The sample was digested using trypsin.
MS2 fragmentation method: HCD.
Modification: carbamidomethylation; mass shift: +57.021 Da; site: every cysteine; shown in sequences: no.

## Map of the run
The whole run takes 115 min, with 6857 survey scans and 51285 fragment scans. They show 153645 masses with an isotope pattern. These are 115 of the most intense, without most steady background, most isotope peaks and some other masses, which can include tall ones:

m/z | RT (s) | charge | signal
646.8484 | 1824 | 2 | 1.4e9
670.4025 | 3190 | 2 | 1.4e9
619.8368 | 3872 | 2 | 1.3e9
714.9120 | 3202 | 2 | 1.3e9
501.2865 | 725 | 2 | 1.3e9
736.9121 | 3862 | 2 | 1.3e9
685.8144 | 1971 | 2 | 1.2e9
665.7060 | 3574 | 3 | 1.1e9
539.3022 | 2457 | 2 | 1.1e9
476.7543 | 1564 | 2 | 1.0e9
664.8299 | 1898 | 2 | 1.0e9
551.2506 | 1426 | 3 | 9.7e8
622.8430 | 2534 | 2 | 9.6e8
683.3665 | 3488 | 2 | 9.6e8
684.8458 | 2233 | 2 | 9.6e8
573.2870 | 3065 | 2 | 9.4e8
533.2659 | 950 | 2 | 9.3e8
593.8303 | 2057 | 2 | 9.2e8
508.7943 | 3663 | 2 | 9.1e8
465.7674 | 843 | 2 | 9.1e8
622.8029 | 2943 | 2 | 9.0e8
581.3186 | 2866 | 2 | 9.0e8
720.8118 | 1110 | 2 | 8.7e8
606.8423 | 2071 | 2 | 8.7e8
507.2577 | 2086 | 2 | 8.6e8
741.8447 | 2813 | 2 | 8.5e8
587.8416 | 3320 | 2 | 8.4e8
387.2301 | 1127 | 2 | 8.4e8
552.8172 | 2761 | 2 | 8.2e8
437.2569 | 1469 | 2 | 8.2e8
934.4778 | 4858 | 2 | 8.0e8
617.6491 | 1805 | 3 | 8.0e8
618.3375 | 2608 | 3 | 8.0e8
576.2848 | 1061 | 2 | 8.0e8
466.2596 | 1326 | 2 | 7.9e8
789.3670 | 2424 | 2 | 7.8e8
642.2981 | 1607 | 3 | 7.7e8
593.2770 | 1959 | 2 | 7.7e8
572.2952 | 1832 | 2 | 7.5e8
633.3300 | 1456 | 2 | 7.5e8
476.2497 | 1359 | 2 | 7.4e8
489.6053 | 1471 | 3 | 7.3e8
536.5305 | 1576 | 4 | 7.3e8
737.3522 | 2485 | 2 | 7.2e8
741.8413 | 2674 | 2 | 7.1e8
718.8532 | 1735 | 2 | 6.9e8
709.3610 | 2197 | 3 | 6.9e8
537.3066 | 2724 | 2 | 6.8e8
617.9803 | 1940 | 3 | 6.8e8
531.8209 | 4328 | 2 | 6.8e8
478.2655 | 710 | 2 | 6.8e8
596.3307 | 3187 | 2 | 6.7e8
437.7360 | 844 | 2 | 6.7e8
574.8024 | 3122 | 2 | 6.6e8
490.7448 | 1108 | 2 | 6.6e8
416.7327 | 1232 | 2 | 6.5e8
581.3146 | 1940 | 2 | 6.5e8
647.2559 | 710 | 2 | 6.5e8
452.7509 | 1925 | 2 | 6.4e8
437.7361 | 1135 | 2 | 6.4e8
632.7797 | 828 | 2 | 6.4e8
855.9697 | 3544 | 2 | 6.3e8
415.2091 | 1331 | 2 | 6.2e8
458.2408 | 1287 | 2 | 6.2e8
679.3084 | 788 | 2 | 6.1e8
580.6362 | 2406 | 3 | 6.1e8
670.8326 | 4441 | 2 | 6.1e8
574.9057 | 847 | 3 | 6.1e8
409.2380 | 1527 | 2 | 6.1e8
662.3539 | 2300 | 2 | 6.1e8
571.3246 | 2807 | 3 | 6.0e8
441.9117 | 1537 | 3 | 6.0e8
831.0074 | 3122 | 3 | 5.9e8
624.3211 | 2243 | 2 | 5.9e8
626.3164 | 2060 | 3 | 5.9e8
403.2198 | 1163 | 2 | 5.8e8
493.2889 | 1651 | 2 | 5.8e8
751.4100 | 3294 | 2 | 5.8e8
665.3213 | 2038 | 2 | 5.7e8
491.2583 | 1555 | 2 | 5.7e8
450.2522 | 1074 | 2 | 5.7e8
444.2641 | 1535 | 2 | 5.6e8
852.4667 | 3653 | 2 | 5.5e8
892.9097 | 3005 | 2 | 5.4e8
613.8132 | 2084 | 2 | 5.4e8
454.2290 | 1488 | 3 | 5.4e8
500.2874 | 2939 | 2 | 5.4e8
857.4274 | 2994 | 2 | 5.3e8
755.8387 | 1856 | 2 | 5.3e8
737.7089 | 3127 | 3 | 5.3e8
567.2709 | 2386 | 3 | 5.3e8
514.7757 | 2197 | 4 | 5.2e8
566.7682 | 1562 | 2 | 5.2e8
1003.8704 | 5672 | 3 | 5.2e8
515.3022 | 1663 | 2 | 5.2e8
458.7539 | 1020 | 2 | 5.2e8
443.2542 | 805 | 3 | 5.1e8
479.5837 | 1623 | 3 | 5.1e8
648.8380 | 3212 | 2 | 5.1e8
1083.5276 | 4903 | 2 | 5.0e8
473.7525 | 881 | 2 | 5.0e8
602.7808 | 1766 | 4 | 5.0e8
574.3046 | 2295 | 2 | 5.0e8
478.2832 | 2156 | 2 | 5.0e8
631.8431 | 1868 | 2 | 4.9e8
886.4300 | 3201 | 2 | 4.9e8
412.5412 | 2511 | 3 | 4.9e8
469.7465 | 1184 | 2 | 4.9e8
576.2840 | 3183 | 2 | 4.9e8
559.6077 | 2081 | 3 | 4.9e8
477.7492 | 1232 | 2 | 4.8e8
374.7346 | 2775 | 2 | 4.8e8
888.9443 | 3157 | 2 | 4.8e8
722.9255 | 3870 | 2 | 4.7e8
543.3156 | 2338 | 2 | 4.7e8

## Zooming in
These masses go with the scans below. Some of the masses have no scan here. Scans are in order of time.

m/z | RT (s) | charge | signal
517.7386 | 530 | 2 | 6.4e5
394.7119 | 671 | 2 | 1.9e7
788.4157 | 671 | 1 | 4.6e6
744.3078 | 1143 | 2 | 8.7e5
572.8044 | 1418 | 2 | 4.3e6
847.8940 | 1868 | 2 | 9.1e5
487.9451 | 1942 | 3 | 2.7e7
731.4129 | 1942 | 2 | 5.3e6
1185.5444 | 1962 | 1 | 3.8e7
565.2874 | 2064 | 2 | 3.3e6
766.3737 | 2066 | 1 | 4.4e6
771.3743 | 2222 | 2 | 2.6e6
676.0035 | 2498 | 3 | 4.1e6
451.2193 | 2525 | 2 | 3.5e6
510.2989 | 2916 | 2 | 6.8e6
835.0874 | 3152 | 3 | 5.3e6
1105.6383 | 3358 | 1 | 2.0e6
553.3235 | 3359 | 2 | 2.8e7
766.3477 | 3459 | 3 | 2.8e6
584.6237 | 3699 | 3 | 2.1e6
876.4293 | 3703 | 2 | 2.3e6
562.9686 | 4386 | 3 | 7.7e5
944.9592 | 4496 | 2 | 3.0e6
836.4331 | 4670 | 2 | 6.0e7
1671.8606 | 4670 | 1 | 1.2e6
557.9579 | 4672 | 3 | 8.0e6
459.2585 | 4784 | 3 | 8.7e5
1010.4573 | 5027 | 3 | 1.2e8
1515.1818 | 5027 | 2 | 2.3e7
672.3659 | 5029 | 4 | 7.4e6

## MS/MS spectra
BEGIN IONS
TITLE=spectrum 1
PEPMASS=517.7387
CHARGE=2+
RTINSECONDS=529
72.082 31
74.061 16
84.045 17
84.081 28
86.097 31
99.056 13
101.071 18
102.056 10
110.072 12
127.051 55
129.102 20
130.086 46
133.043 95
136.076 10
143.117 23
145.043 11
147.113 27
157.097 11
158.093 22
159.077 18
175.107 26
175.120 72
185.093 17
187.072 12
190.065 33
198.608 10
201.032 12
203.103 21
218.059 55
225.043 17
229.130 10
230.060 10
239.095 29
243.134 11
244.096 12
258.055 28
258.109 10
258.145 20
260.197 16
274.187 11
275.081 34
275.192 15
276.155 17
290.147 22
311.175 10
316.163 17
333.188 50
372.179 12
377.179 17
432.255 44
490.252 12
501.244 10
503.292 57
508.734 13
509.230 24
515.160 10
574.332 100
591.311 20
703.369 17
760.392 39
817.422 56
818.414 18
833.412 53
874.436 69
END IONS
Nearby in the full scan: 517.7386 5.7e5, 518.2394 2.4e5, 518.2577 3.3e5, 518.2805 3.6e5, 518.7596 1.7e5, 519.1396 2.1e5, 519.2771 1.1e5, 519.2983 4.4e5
Rank 1: CGGGEAAVSAR
Match probability: 99%
Runners-up: -
Labelled peaks: Imm-V 72.082, Imm-E-18 84.045, Imm-E 102.056, a1 133.043, y1-17 158.093, internal SA 159.077, y1 175.120, internal GE 187.072, a2 190.065, b2 218.059, y2-17 229.130, internal GEA 258.109, internal AVS 258.145, b3 275.081, y3-17 316.163, y3 333.188, y4 432.255, y5 503.292, p-18^2+ 508.734, p-17^2+ 509.230, y6 574.332, y7 703.369, y8 760.392, y9 817.422, y10 874.436

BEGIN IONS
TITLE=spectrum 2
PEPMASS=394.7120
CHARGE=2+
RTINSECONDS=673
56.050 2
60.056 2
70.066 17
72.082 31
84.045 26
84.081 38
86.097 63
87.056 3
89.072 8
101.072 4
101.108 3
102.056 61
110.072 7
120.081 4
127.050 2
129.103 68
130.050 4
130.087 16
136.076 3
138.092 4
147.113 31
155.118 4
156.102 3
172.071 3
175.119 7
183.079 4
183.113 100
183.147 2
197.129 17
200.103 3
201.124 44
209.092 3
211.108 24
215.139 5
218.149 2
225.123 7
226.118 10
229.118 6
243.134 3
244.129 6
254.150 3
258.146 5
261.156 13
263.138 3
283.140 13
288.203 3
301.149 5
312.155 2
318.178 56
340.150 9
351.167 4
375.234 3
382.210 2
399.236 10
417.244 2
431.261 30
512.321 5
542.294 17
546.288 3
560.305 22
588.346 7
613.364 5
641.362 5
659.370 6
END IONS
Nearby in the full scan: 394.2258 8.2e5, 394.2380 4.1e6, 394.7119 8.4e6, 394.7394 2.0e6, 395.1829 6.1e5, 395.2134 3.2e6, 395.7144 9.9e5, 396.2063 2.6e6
Rank 1: EVELGNK
Match probability: 99%
Runners-up: -
Labelled peaks: Imm-V 72.082, Imm-E-18 84.045, Imm-K-17 84.081, Imm-L/I 86.097, Imm-N 87.056, Imm-K 101.108, a1 102.056, y1-18 129.103, y1-17 130.087, y1 147.113, internal GN 172.071, a2 201.124, b2-18 211.108, internal EL-28 215.139, internal EL-18 225.123, b2 229.118, internal EL 243.134, y2-17 244.129, y2 261.156, y3-17 301.149, y3 318.178, b3-18 340.150, y4 431.261, y5-18 542.294, y5 560.305, y6-18 641.362, y6 659.370

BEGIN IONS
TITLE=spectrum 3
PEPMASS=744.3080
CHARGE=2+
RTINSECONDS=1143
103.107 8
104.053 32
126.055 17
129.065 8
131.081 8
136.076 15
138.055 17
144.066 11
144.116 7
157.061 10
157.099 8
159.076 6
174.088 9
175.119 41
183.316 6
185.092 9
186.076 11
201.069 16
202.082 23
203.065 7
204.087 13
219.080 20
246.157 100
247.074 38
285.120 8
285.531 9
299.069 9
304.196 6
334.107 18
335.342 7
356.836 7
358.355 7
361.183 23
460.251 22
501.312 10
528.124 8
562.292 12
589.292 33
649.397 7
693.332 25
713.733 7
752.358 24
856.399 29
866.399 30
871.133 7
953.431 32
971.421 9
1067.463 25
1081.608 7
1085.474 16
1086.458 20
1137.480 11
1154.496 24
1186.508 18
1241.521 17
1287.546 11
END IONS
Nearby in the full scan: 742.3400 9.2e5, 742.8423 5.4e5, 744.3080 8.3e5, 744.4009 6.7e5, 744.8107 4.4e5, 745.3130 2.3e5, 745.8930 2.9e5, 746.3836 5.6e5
Rank 1: MDSSNSNYEVDAR
Match probability: 99%
Runners-up: -
Labelled peaks: Imm-M 104.053, Imm-Y 136.076, y1 175.119, internal DS 203.065, a2 219.080, y2 246.157, b2 247.074, b3 334.107, y3 361.183, y4 460.251, y5 589.292, y6 752.358, y7 866.399, y8 953.431, y9 1067.463, y10-17 1137.480, y10 1154.496
Likely interfering peptide: NSTTNDYMNTTAR [z=2] - b2 202.082, y5 562.292, y6 693.332, y7 856.399, y8 971.421, y9 1085.474, y10 1186.508

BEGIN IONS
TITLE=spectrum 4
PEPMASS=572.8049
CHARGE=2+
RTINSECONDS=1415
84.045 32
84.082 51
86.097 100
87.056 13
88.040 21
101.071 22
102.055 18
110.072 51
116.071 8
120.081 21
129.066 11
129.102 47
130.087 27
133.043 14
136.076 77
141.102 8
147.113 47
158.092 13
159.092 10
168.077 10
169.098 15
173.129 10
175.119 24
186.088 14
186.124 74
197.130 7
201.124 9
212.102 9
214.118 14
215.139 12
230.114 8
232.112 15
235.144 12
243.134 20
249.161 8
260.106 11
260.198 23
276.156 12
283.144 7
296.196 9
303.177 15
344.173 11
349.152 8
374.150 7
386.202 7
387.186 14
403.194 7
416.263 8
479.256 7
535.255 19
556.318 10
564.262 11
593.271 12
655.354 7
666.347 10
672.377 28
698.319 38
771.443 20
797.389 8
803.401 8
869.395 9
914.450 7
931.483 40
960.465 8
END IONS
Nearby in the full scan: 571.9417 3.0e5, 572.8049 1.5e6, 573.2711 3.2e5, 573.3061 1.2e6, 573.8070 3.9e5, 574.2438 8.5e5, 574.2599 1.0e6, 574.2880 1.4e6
Rank 1: NVCVQQLGAR
Match probability: 90%
Runners-up: -
Labelled peaks: Imm-Q-17 84.045, Imm-L/I 86.097, a1 87.056, Imm-Q 101.071, Imm-C(cam) 133.043, y1-17 158.092, y1 175.119, a2 186.124, b2 214.118, y3 303.177, b3 374.150, y4 416.263, y6-17 655.354, y6 672.377, y7 771.443, y8-17 914.450, y8 931.483

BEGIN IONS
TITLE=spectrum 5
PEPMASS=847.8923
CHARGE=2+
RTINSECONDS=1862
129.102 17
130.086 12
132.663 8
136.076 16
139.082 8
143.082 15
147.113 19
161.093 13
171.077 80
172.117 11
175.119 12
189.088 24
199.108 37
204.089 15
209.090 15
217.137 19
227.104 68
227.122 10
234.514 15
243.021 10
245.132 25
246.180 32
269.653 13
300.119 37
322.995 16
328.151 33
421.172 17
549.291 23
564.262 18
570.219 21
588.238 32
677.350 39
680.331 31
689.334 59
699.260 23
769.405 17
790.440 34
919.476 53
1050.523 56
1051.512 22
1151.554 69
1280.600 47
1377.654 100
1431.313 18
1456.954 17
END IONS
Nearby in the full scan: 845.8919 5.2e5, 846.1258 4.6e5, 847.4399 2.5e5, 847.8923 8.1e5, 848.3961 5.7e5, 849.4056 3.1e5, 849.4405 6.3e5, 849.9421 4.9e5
Rank 1: STEPETMEIQTSDVK
Match probability: 99%
Runners-up: -
Labelled peaks: y1-18 129.102, y1-17 130.086, y1 147.113, a2 161.093, b2-18 171.077, b2 189.088, internal EP-28 199.108, internal EP 227.104, y2 246.180, b3-18 300.119, internal TEP 328.151, y5 549.291, internal PETME 588.238, y6 677.350, y12-18^2+ 680.331, y12^2+ 689.334, y7 790.440, y8 919.476, y9 1050.523, y10 1151.554, y11 1280.600, y12 1377.654

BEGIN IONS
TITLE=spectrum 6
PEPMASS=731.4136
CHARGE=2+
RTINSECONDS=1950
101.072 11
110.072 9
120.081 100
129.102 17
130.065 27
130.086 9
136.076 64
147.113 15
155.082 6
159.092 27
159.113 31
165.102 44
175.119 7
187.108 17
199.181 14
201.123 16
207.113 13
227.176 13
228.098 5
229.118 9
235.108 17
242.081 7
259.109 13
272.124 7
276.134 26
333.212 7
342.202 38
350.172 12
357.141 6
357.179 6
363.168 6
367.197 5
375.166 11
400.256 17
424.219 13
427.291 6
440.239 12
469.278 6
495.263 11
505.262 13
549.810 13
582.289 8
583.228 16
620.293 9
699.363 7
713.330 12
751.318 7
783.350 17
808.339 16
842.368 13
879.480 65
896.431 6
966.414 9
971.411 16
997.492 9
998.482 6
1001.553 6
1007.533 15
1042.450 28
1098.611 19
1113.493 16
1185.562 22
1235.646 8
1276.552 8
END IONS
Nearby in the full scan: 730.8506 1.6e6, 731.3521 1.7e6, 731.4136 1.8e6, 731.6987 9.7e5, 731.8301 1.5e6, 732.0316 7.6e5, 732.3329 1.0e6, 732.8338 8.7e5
Rank 1: ILDIQPTQIHQR
Match probability: 99%
Runners-up: -
Labelled peaks: Imm-Q 101.072, Imm-H 110.072, y1 175.119, a2 199.181, b2 227.176, b3 342.202, y3 440.239, y8-18^2+ 495.263, y7 879.480, y8 1007.533, y10 1235.646

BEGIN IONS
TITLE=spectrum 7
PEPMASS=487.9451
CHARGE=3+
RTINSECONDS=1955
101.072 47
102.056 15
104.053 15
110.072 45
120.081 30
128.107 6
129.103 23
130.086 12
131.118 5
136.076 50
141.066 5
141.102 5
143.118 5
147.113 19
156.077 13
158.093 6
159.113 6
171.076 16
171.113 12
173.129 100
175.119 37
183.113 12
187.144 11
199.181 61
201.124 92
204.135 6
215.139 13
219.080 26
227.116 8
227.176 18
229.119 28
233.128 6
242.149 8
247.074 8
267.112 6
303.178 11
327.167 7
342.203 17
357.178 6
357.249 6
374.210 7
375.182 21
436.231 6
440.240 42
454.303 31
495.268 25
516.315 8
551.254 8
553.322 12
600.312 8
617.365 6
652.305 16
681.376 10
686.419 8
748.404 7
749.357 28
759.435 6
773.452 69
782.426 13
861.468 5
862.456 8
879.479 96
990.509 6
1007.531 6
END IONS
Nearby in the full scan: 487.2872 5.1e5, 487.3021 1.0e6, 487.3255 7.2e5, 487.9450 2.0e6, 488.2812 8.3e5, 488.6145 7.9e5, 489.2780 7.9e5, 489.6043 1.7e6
Same neutral mass as scan 6, in a different charge state and at about the same time. The peaks in common include scan 6's b2, b3, y1, y3, y7 and y8.
Rank 1: ILDIQPTQIHQR
Match probability: 99%
Runners-up: -
Labelled peaks: Imm-Q 101.072, Imm-H 110.072, y1-17 158.093, y1 175.119, a2 199.181, b2 227.176, y2 303.178, internal QPT 327.167, b3 342.203, internal DIQ 357.178, y9^3+ 374.210, y3 440.240, y8-18^2+ 495.268, y4 553.322, y5 681.376, y6 782.426, y7-18 861.468, y7-17 862.456, y7 879.479, y8-17 990.509, y8 1007.531

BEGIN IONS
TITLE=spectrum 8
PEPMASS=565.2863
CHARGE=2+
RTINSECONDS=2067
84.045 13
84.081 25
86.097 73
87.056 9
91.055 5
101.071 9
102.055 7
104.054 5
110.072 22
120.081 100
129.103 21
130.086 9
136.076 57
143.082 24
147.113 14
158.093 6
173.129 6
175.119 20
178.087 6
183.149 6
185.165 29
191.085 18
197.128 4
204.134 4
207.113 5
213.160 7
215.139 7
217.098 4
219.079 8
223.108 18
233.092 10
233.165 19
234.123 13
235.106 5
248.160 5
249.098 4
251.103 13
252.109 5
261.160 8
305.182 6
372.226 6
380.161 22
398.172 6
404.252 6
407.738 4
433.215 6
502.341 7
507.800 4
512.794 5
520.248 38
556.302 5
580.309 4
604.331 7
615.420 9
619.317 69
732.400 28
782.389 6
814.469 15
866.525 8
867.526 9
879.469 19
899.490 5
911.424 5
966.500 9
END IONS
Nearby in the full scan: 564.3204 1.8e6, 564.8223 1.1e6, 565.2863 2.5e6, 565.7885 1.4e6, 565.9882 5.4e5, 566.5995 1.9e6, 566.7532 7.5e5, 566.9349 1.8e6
Rank 1: YSFIVSNSGR
Match probability: 99%
Runners-up: -
Labelled peaks: Imm-L/I 86.097, Imm-N 87.056, Imm-F 120.081, Imm-Y 136.076, y1-17 158.093, y1 175.119, internal IV-28 185.165, internal SF-28 207.113, internal IV 213.160, internal SF-18 217.098, a2 223.108, b2-18 233.092, internal FI-28 233.165, internal SF 235.106, b2 251.103, internal FI 261.160, b3-18 380.161, b3 398.172, y4 433.215, y5 520.248, y6 619.317, y7 732.400, y8 879.469, y9 966.500

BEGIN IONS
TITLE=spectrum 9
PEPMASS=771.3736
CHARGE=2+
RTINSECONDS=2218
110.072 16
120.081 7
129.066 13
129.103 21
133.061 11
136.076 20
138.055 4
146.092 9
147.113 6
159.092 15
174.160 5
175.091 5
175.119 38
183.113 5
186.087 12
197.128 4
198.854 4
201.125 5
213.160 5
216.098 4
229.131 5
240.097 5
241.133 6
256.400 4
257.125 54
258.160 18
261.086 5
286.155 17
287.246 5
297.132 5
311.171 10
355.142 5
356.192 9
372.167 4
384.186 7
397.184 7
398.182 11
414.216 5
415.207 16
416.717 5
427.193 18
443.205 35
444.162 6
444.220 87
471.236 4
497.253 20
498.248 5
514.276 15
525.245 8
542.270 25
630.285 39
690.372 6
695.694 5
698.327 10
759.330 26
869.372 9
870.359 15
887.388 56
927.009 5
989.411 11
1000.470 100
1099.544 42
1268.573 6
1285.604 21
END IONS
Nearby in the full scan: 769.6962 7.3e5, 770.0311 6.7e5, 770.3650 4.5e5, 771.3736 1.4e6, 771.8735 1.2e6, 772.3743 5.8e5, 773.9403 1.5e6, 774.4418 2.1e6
Rank 1: AGQWVIQEGEPGDR
Match probability: 99%
Runners-up: -
Labelled peaks: b2 129.066, Imm-W 159.092, y1 175.119, internal GQ 186.087, internal VI 213.160, a3 229.131, b3-17 240.097, b3 257.125, internal WV-28 258.160, internal WV 286.155, internal GQW 372.167, internal QWV 414.216, a4 415.207, y4-17 427.193, b4 443.205, y4 444.220, internal GQWV 471.236, a5 514.276, b5-17 525.245, b5 542.270, y6 630.285, y7 759.330, y8-18 869.372, y8-17 870.359, y8 887.388, y9 1000.470, y10 1099.544

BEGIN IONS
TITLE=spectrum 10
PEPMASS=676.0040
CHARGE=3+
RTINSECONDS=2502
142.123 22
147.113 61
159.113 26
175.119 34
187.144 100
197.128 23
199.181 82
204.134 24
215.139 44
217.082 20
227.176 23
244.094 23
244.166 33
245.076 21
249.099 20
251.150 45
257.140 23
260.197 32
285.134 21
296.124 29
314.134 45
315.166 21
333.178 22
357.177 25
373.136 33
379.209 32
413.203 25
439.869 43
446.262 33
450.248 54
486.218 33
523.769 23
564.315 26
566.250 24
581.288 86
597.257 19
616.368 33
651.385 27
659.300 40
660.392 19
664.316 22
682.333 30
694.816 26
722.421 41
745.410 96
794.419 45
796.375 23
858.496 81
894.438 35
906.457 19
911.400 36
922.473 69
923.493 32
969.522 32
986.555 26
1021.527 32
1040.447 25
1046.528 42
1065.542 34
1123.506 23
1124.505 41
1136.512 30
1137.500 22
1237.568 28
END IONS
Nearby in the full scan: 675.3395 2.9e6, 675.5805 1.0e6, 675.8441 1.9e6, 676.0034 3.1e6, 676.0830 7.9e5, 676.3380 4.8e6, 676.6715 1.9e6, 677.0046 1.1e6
Rank 1: LHGAAMTNDEQLENEIIK
Match probability: 99%
Runners-up: -
Labelled peaks: y1 147.113, y3^2+ 187.144, b2 251.150, y2 260.197, internal LEN 357.177, internal DEQ 373.136, b4 379.209, b5 450.248, internal DEQL 486.218, b6 581.288, y5 616.368, b7 682.333, y6 745.410, b8 796.375, y7 858.496, b9 911.400, y8-17 969.522, y8 986.555, b10 1040.447

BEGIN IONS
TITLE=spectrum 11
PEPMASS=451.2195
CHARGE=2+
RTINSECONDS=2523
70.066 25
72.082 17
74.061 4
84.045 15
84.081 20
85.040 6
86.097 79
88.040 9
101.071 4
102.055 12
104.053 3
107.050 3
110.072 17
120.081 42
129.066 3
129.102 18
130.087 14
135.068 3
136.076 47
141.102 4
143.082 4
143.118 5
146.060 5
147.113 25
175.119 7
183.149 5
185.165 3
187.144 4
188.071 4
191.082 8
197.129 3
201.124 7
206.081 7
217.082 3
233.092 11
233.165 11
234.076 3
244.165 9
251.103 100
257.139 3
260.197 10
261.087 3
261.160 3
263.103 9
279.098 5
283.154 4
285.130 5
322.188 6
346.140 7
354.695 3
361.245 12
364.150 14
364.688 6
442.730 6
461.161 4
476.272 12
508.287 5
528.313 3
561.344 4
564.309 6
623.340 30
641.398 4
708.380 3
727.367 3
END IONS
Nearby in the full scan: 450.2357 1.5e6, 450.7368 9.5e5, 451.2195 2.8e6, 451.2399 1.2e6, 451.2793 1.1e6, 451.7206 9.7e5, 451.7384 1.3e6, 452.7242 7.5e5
Rank 1: DYFDTLK
Match probability: 98%
Runners-up: -
Labelled peaks: Imm-T 74.061, Imm-K-17 84.081, Imm-L/I 86.097, a1 88.040, Imm-F 120.081, y1-18 129.102, y1-17 130.087, Imm-Y 136.076, y1 147.113, internal DT 217.082, a2 251.103, y2 260.197, b2-18 261.087, internal FD 263.103, b2 279.098, internal FDT-18 346.140, y3 361.245, internal FDT 364.150, y4 476.272, y5 623.340

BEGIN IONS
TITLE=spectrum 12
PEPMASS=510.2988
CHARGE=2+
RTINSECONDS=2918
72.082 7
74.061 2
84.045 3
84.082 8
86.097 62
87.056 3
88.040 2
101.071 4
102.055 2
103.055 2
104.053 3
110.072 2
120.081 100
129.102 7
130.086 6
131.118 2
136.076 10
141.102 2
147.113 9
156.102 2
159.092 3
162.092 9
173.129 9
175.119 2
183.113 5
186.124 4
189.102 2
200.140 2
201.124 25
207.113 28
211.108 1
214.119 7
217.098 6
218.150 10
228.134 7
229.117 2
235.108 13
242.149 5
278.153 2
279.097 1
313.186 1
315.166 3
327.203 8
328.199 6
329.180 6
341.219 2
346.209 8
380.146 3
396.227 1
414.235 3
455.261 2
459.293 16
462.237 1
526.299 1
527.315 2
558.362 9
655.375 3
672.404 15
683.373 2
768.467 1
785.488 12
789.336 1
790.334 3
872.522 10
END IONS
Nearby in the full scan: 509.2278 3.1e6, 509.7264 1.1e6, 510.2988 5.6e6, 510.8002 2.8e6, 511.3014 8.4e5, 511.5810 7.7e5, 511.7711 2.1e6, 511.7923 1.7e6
Rank 1: FSLNVLQAK
Match probability: 99%
Runners-up: -
Labelled peaks: Imm-V 72.082, Imm-Q-17 84.045, Imm-K-17 84.082, Imm-L/I 86.097, Imm-N 87.056, Imm-Q 101.071, Imm-F 120.081, y1-18 129.102, y1-17 130.086, y1 147.113, internal NV-28 186.124, y2-18 200.140, y2-17 201.124, a2 207.113, internal NV 214.119, b2-18 217.098, y2 218.150, internal LN 228.134, b2 235.108, internal LQ 242.149, internal LQA 313.186, internal SLN 315.166, internal LNV 327.203, y3-18 328.199, y3-17 329.180, internal VLQ 341.219, y3 346.209, internal SLNV 414.235, internal NVLQ 455.261, y4 459.293, b4 462.237, y5 558.362, y6-17 655.375, y6 672.404, y7-17 768.467, y7 785.488, y8 872.522

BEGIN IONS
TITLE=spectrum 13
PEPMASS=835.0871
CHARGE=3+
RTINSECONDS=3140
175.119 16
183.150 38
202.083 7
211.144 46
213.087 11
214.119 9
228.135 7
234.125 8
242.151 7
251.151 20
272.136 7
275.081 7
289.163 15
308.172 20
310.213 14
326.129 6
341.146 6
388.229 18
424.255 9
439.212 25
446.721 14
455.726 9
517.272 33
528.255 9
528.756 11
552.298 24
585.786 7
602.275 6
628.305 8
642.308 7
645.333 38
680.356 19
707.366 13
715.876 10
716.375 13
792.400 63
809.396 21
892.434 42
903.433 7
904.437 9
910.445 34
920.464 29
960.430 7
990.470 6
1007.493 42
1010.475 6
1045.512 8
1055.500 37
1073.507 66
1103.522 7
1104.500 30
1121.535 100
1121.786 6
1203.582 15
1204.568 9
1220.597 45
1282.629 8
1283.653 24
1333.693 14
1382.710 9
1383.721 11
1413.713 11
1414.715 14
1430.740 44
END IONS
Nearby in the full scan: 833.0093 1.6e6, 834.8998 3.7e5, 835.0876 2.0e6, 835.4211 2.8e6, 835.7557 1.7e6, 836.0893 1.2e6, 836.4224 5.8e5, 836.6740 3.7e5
Rank 1: LHGMIQETYPLVNSQFQEVNR
Match probability: 99%
Runners-up: -
Labelled peaks: y1 175.119, internal PL-28 183.150, internal NS 202.083, internal PL 211.144, internal VN 214.119, internal IQ 242.151, b2 251.151, y2-17 272.136, y2 289.163, b3 308.172, internal PLV 310.213, internal HGM 326.129, y3 388.229, internal PLVN 424.255, b4 439.212, b8-18^2+ 446.721, b8^2+ 455.726, y4 517.272, b9-18^2+ 528.255, b9-18^2+ 13C 528.756, b5 552.298, b10^2+ 585.786, y5-17 628.305, y5 645.333, b6 680.356, y12-17^2+ 707.366, y12^2+ 715.876, y12^2+ 13C 716.375, y6 792.400, b7 809.396, b8-18 892.434, y7-17 903.433, b8 910.445, y7 920.464, y8-17 990.470, y8 1007.493, a9 1045.512, b9-18 1055.500, b9 1073.507, y9-18 1103.522, y9-17 1104.500, y9 1121.535, y10-17 1203.582, y10 1220.597, b11 1283.653, y11 1333.693, b12 1382.710, b12 13C 1383.721, y12-17 1413.713, y12-17 13C 1414.715, y12 1430.740

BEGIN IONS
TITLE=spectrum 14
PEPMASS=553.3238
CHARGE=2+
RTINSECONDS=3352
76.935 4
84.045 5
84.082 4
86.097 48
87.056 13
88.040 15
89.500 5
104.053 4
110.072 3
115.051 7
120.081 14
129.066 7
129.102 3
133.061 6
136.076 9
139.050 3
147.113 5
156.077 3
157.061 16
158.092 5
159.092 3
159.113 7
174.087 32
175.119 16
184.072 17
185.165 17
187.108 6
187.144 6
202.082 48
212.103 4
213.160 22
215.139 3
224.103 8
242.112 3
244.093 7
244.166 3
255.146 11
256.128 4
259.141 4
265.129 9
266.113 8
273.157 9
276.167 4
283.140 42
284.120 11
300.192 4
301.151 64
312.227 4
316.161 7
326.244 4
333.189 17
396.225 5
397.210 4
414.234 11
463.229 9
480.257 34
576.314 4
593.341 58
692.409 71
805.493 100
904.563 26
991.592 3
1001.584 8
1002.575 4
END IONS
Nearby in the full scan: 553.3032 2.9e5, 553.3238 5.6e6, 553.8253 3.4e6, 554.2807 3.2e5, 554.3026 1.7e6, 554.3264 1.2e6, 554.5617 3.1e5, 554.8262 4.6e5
Rank 1: NSVLVLFGTR
Match probability: 99%
Runners-up: -
Labelled peaks: Imm-L/I 86.097, a1 87.056, Imm-F 120.081, y1-17 158.092, internal SV-28 159.113, a2 174.087, y1 175.119, b2-18 184.072, internal VL-28 185.165, internal SV 187.108, b2 202.082, internal VL 213.160, y2-17 259.141, a3 273.157, y2 276.167, b3-18 283.140, internal SVL 300.192, b3 301.151, internal VLV 312.227, y3-17 316.161, internal LVL 326.244, y3 333.189, b4-18 396.225, b4-17 397.210, b4 414.234, y4-17 463.229, y4 480.257, y5-17 576.314, y5 593.341, y6 692.409, y7 805.493, y8 904.563, y9 991.592

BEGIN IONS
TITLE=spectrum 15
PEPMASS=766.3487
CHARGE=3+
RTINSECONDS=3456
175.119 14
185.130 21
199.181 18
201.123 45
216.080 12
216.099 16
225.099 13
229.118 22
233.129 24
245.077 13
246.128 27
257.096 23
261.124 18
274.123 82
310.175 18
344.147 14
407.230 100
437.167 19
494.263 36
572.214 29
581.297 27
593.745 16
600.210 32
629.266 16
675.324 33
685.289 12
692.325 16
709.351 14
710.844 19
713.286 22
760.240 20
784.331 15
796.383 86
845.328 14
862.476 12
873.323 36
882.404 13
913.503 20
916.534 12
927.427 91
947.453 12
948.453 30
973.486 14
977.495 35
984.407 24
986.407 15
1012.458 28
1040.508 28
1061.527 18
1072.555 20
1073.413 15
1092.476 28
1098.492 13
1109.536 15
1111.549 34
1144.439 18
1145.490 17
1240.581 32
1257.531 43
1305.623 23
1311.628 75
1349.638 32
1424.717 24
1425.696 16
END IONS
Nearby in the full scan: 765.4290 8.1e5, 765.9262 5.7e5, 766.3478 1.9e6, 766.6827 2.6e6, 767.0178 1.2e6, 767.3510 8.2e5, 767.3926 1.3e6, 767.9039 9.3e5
Rank 1: ICMEDSHIAEAIMSQSSPYK
Match probability: 99%
Runners-up: -
Labelled peaks: internal IA 185.130, internal SQ 216.099, internal SH 225.099, internal PY-28 233.129, internal ED 245.077, a2 246.128, internal PY 261.124, b2 274.123, y2 310.175, y3 407.230, b7^2+ 437.167, y4 494.263, y5 581.297, b10^2+ 593.745, b11^2+ 629.266, y6-17 692.325, y6 709.351, y7 796.383, a7 845.328, b7 873.323, y8 927.427, b8 986.407, y18^2+ 1012.458, y9 1040.508, y19^2+ 1092.476, y10 1111.549, y11 1240.581, b11 1257.531, y12 1311.628, y13 1424.717

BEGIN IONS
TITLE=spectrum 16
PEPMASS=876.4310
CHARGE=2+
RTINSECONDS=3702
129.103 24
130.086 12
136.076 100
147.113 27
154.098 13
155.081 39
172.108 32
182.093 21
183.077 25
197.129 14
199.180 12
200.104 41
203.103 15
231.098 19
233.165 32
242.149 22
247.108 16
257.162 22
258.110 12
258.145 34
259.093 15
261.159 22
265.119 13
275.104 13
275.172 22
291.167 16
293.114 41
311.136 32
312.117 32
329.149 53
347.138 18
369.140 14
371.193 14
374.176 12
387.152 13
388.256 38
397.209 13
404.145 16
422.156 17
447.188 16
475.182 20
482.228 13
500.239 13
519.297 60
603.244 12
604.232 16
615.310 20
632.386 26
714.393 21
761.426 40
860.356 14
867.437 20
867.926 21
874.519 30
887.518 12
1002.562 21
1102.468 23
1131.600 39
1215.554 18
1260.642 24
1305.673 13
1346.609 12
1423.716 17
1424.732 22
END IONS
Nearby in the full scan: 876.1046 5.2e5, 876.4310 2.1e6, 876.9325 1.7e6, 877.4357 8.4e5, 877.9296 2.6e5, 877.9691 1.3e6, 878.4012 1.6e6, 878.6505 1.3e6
Rank 1: QAEYEEQIEIMLQK
Match probability: 99%
Runners-up: -
Labelled peaks: y1-18 129.103, y1-17 130.086, Imm-Y 136.076, y1 147.113, a2 172.108, b2-18 182.093, b2-17 183.077, b2 200.104, internal EE-28 231.098, internal QI 242.149, y2-18 257.162, internal EQ 258.110, y2-17 258.145, internal EE 259.093, internal EY-28 265.119, internal EY-18 275.104, y2 275.172, internal EY 293.114, b3-18 311.136, b3-17 312.117, b3 329.149, internal EEQ-18 369.140, internal EQI 371.193, internal EIM 374.176, internal EEQ 387.152, y3 388.256, internal EYE-18 404.145, internal EYE 422.156, b4-17 475.182, internal EEQI 500.239, y4 519.297, b5-18 603.244, b5-17 604.232, y5 632.386, y6 761.426, b7-18 860.356, p-18^2+ 867.437, p-17^2+ 867.926, y7 874.519, y8 1002.562, b9-18 1102.468, y9 1131.600, b10-18 1215.554, y10 1260.642, b11-18 1346.609, y11 1423.716

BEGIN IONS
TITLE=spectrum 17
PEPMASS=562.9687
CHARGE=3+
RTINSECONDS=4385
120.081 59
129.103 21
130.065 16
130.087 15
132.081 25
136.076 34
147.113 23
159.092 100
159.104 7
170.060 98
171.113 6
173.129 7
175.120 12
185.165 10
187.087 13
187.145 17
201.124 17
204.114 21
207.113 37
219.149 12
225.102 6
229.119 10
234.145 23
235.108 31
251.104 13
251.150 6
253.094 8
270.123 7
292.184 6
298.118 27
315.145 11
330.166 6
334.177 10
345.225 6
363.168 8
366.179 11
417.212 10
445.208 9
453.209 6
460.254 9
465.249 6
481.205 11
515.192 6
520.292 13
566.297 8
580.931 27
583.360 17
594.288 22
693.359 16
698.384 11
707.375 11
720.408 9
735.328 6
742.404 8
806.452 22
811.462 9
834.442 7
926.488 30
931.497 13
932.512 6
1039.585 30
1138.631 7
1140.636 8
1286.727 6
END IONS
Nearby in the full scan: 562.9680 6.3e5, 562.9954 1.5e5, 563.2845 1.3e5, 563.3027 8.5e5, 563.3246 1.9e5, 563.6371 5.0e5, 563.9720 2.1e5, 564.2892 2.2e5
Rank 1: WQSFVLDLDHLVSK
Match probability: 99%
Runners-up: -
Labelled peaks: Imm-F 120.081, y1-18 129.103, y1-17 130.087, y1 147.113, Imm-W 159.092, y2 234.145, y5^2+ 292.184, b2-17 298.118, b2 315.145, internal SFV 334.177, internal QSF 363.168, internal LDH 366.179, internal DHLV 465.249, internal DLDH 481.205, y9^2+ 520.292, y5 583.360, y6 698.384, y13-17^2+ 742.404, y7 811.462, y8 926.488, y9 1039.585, y10 1138.631

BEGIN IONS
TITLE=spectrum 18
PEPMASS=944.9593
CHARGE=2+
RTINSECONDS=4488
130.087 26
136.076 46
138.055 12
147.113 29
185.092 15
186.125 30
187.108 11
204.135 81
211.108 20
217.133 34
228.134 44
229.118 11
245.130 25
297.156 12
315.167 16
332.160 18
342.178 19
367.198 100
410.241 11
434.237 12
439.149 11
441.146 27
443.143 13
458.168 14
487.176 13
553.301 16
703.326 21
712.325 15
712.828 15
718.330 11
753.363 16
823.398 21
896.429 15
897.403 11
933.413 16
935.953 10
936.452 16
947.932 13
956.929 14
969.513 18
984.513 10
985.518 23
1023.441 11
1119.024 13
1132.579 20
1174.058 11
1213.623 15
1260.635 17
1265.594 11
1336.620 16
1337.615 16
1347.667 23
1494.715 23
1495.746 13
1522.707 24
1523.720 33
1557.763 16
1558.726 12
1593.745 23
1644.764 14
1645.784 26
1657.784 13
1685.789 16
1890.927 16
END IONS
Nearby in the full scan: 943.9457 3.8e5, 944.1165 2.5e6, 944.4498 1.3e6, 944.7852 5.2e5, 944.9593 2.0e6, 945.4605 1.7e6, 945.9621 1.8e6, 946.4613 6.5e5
Rank 1: PFSSQEIDRFESVYGK
Match probability: 99%
Runners-up: -
Labelled peaks: y1-17 130.087, Imm-Y 136.076, y1 147.113, y2-18 186.125, y2-17 187.108, y2 204.135, a2 217.133, internal ID 229.118, b2 245.130, b3 332.160, y3 367.198, y5 553.301, b12-18^2+ 703.326, b12^2+ 712.325, b12^2+ 13C 712.828, b13-17^2+ 753.363, y15^2+ 896.429, p-18^2+ 935.953, p-17^2+ 936.452, y8 985.518, y10 1213.623, b11 1336.620, b11 13C 1337.615, b13 1522.707, b13 13C 1523.720, y13 1557.763, y14 1644.764, a14 1657.784, b14 1685.789

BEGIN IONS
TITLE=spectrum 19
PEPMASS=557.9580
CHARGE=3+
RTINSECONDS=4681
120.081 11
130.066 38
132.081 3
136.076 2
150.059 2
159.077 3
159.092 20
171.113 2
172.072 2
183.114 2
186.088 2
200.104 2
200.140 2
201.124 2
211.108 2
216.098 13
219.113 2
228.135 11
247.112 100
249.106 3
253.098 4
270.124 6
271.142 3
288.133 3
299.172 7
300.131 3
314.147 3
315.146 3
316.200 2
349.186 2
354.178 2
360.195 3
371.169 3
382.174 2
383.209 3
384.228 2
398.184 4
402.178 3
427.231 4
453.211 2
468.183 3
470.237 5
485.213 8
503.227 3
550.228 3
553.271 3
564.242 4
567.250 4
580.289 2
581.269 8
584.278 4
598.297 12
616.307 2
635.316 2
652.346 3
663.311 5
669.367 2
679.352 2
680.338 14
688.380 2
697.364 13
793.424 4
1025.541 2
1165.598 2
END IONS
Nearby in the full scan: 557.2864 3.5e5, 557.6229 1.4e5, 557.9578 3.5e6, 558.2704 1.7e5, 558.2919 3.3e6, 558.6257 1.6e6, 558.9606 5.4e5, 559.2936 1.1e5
Rank 1: INAQGNVLSQWTLPM
Match probability: 99%
Runners-up: -
Labelled peaks: y1 150.059, Imm-W 159.092, internal GN 172.072, internal LS-18 183.114, internal NA 186.088, internal AQ 200.104, a2 200.140, internal LS 201.124, b2-17 211.108, internal SQ 216.098, b2 228.135, y2 247.112, internal WT-18 270.124, internal GNV 271.142, internal WT 288.133, b3 299.172, internal QGN 300.131, internal NAQ 314.147, internal QW 315.146, y3 360.195, internal NAQG 371.169, internal GNVL 384.228, internal SQW 402.178, b4 427.231, internal SQWT 503.227, b6-18 580.289, b6-17 581.269, b6 598.297, a7 669.367, b7-18 679.352, b7-17 680.338, b7 697.364, b8-17 793.424, b10 1025.541

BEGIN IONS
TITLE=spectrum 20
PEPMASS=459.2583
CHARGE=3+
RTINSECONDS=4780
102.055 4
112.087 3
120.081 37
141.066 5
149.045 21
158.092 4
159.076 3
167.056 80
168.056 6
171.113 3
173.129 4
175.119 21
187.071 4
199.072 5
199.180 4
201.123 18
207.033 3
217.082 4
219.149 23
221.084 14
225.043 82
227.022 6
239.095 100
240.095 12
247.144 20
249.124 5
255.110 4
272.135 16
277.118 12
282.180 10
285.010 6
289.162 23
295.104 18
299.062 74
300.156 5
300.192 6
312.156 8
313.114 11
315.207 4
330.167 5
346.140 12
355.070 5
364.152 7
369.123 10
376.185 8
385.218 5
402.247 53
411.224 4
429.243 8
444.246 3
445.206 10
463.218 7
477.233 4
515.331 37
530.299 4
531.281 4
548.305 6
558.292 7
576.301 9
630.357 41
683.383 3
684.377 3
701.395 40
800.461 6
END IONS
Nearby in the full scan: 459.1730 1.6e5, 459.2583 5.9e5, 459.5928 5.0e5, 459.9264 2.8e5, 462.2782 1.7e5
Rank 1: VFESLVADLLNR
Match probability: 99%
Runners-up: -
Labelled peaks: Imm-E 102.055, Imm-R-17 112.087, Imm-F 120.081, y1-17 158.092, y1 175.119, a2 219.149, b2 247.144, y2-17 272.135, internal SLV-18 282.180, y2 289.162, internal ADL 300.156, internal SLV 300.192, internal ESL-18 312.156, internal ESL 330.167, internal FES-18 346.140, internal FES 364.152, b3 376.185, y3-17 385.218, y3 402.247, b4-18 445.206, b4 463.218, internal FESL 477.233, y4 515.331, a5 548.305, b5-18 558.292, b5 576.301, y5 630.357, y6-18 683.383, y6 701.395, y7 800.461

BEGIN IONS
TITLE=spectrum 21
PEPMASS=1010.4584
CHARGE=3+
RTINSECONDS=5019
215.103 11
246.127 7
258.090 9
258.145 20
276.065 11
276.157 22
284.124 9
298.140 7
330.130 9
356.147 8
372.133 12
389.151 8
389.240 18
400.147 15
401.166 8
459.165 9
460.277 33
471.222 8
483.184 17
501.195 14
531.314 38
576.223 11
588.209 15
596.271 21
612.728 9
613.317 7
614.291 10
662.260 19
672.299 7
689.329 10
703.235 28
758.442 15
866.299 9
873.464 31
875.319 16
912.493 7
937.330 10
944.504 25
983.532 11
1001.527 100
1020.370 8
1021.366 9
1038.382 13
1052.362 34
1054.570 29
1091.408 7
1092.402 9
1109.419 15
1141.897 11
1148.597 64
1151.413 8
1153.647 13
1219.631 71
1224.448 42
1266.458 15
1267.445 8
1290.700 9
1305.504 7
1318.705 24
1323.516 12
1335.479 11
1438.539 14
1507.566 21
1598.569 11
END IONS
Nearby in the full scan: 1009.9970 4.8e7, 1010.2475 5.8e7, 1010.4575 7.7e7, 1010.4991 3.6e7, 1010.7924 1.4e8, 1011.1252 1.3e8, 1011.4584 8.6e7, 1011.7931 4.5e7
Rank 1: TAPCNSEDYADVDCLVAFGADNIAAIEK
Match probability: 99%
Runners-up: -
Labelled peaks: internal DV 215.103, internal PC 258.090, y2-18 258.145, internal DC 276.065, y2 276.157, internal DVD 330.130, internal PCN 372.133, internal DCL 389.151, y3 389.240, internal ADVD 401.166, internal PCNS 459.165, y4 460.277, y5 531.314, internal PCNSE 588.209, internal PCNSED 703.235, y7 758.442, y8 873.464, b8 875.319, y9 944.504, y10 1001.527, b9-18 1020.370, b9-17 1021.366, b9 1038.382, b10-18 1091.408, b10-17 1092.402, b10 1109.419, y11 1148.597, y12 1219.631, b11 1224.448, b12-18 1305.504, y13 1318.705, b12 1323.516, b13 1438.539, b14 1598.569
Likely interfering peptide: MMHTIPEEPVLAHIVSQMENESNQHVAAFTYNVLR [z=4] - b3 400.147, b4 501.195, y7 912.493, y8 983.532, y9 1054.570, y11 1290.700

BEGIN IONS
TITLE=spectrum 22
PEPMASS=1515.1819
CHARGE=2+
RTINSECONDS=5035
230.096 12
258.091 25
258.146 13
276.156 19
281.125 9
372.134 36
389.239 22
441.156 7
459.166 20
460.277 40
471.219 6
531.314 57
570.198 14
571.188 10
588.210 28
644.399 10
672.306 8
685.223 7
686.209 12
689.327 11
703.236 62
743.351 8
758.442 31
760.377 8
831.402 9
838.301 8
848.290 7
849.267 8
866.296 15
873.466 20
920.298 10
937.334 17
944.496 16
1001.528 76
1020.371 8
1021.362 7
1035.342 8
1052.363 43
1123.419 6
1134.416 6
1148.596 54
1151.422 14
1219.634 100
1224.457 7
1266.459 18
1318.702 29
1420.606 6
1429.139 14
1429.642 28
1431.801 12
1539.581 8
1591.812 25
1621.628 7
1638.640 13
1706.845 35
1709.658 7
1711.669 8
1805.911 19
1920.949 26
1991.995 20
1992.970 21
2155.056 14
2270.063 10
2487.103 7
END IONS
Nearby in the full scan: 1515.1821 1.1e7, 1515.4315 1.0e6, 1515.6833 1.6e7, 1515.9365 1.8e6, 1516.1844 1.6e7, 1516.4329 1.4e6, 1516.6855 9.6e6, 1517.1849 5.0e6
Same neutral mass as scan 21, in a different charge state and at about the same time. Recurring here: that scan's y4, y5, y7, y8, y10, y11, y12 and y13.
Rank 1: TAPCNSEDYADVDCLVAFGADNIAAIEK
Match probability: 99%
Runners-up: -
Labelled peaks: internal PC-28 230.096, internal PC 258.091, y2-18 258.146, y2 276.156, internal PCN 372.134, y3 389.239, internal PCNS 459.166, y4 460.277, y5 531.314, internal PCNSE 588.210, y6 644.399, internal PCNSED 703.236, y7 758.442, y8 873.466, y10 1001.528, b9-18 1020.371, b9-17 1021.362, y11 1148.596, y12 1219.634, b11 1224.457, y13 1318.702, y26^2+ 1429.139, y26^2+ 13C 1429.642, y14 1431.801, y15 1591.812, y16 1706.845, b15 1711.669, y17 1805.911, y18 1920.949, y19 1991.995, y20 2155.056, y21 2270.063

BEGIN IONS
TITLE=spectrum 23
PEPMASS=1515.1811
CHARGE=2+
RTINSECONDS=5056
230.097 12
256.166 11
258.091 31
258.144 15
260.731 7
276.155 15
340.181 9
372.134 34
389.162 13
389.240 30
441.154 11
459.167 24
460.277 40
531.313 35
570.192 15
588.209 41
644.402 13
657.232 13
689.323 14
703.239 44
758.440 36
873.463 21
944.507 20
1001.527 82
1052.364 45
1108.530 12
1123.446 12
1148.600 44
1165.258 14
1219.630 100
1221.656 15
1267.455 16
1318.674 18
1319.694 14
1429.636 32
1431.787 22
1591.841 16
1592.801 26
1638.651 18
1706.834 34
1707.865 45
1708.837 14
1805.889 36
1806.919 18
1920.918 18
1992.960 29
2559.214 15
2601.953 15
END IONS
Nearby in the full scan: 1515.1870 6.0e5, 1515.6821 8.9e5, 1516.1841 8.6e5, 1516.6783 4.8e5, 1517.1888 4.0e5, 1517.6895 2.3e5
Same precursor as scan 22 and at about the same time. Shared peaks include scan 22's y8, y10, y11, y12, y14, y16, y17 and y18.
Rank 1: TAPCNSEDYADVDCLVAFGADNIAAIEK
Match probability: 99%
Runners-up: -
Labelled peaks: internal PC-28 230.097, internal IAA 256.166, internal PC 258.091, y2-18 258.144, y2 276.155, internal PCN 372.134, y3 389.240, internal PCNS 459.167, y4 460.277, y5 531.313, internal PCNSE 588.209, y6 644.402, internal PCNSED 703.239, y7 758.440, y8 873.463, y9 944.507, y10 1001.527, y11 1148.600, y12 1219.630, y14 1431.787, y16 1706.834, y17 1805.889, y18 1920.918

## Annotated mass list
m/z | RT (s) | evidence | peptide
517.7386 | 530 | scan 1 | CGGGEAAVSAR
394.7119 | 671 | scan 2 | EVELGNK
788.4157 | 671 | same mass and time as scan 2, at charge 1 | EVELGNK
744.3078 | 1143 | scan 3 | MDSSNSNYEVDAR
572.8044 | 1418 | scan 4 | NVCVQQLGAR
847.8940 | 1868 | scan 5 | STEPETMEIQTSDVK
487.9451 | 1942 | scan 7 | ILDIQPTQIHQR
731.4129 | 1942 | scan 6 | ILDIQPTQIHQR
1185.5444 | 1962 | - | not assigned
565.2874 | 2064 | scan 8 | YSFIVSNSGR
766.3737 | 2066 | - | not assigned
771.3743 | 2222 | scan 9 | AGQWVIQEGEPGDR
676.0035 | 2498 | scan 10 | LHGAAMTNDEQLENEIIK
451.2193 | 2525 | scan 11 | DYFDTLK
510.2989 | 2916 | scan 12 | FSLNVLQAK
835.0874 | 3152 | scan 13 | LHGMIQETYPLVNSQFQEVNR
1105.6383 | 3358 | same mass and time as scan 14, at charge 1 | NSVLVLFGTR
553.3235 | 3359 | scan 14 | NSVLVLFGTR
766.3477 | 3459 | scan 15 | ICMEDSHIAEAIMSQSSPYK
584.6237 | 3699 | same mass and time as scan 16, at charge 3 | QAEYEEQIEIMLQK
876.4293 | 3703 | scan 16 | QAEYEEQIEIMLQK
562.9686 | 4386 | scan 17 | WQSFVLDLDHLVSK
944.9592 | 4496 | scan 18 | PFSSQEIDRFESVYGK
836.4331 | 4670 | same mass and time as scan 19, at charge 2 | INAQGNVLSQWTLPM
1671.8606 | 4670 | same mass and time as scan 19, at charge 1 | INAQGNVLSQWTLPM
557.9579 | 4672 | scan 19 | INAQGNVLSQWTLPM
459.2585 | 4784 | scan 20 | VFESLVADLLNR
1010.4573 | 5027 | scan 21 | TAPCNSEDYADVDCLVAFGADNIAAIEK
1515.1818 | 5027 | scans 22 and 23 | TAPCNSEDYADVDCLVAFGADNIAAIEK
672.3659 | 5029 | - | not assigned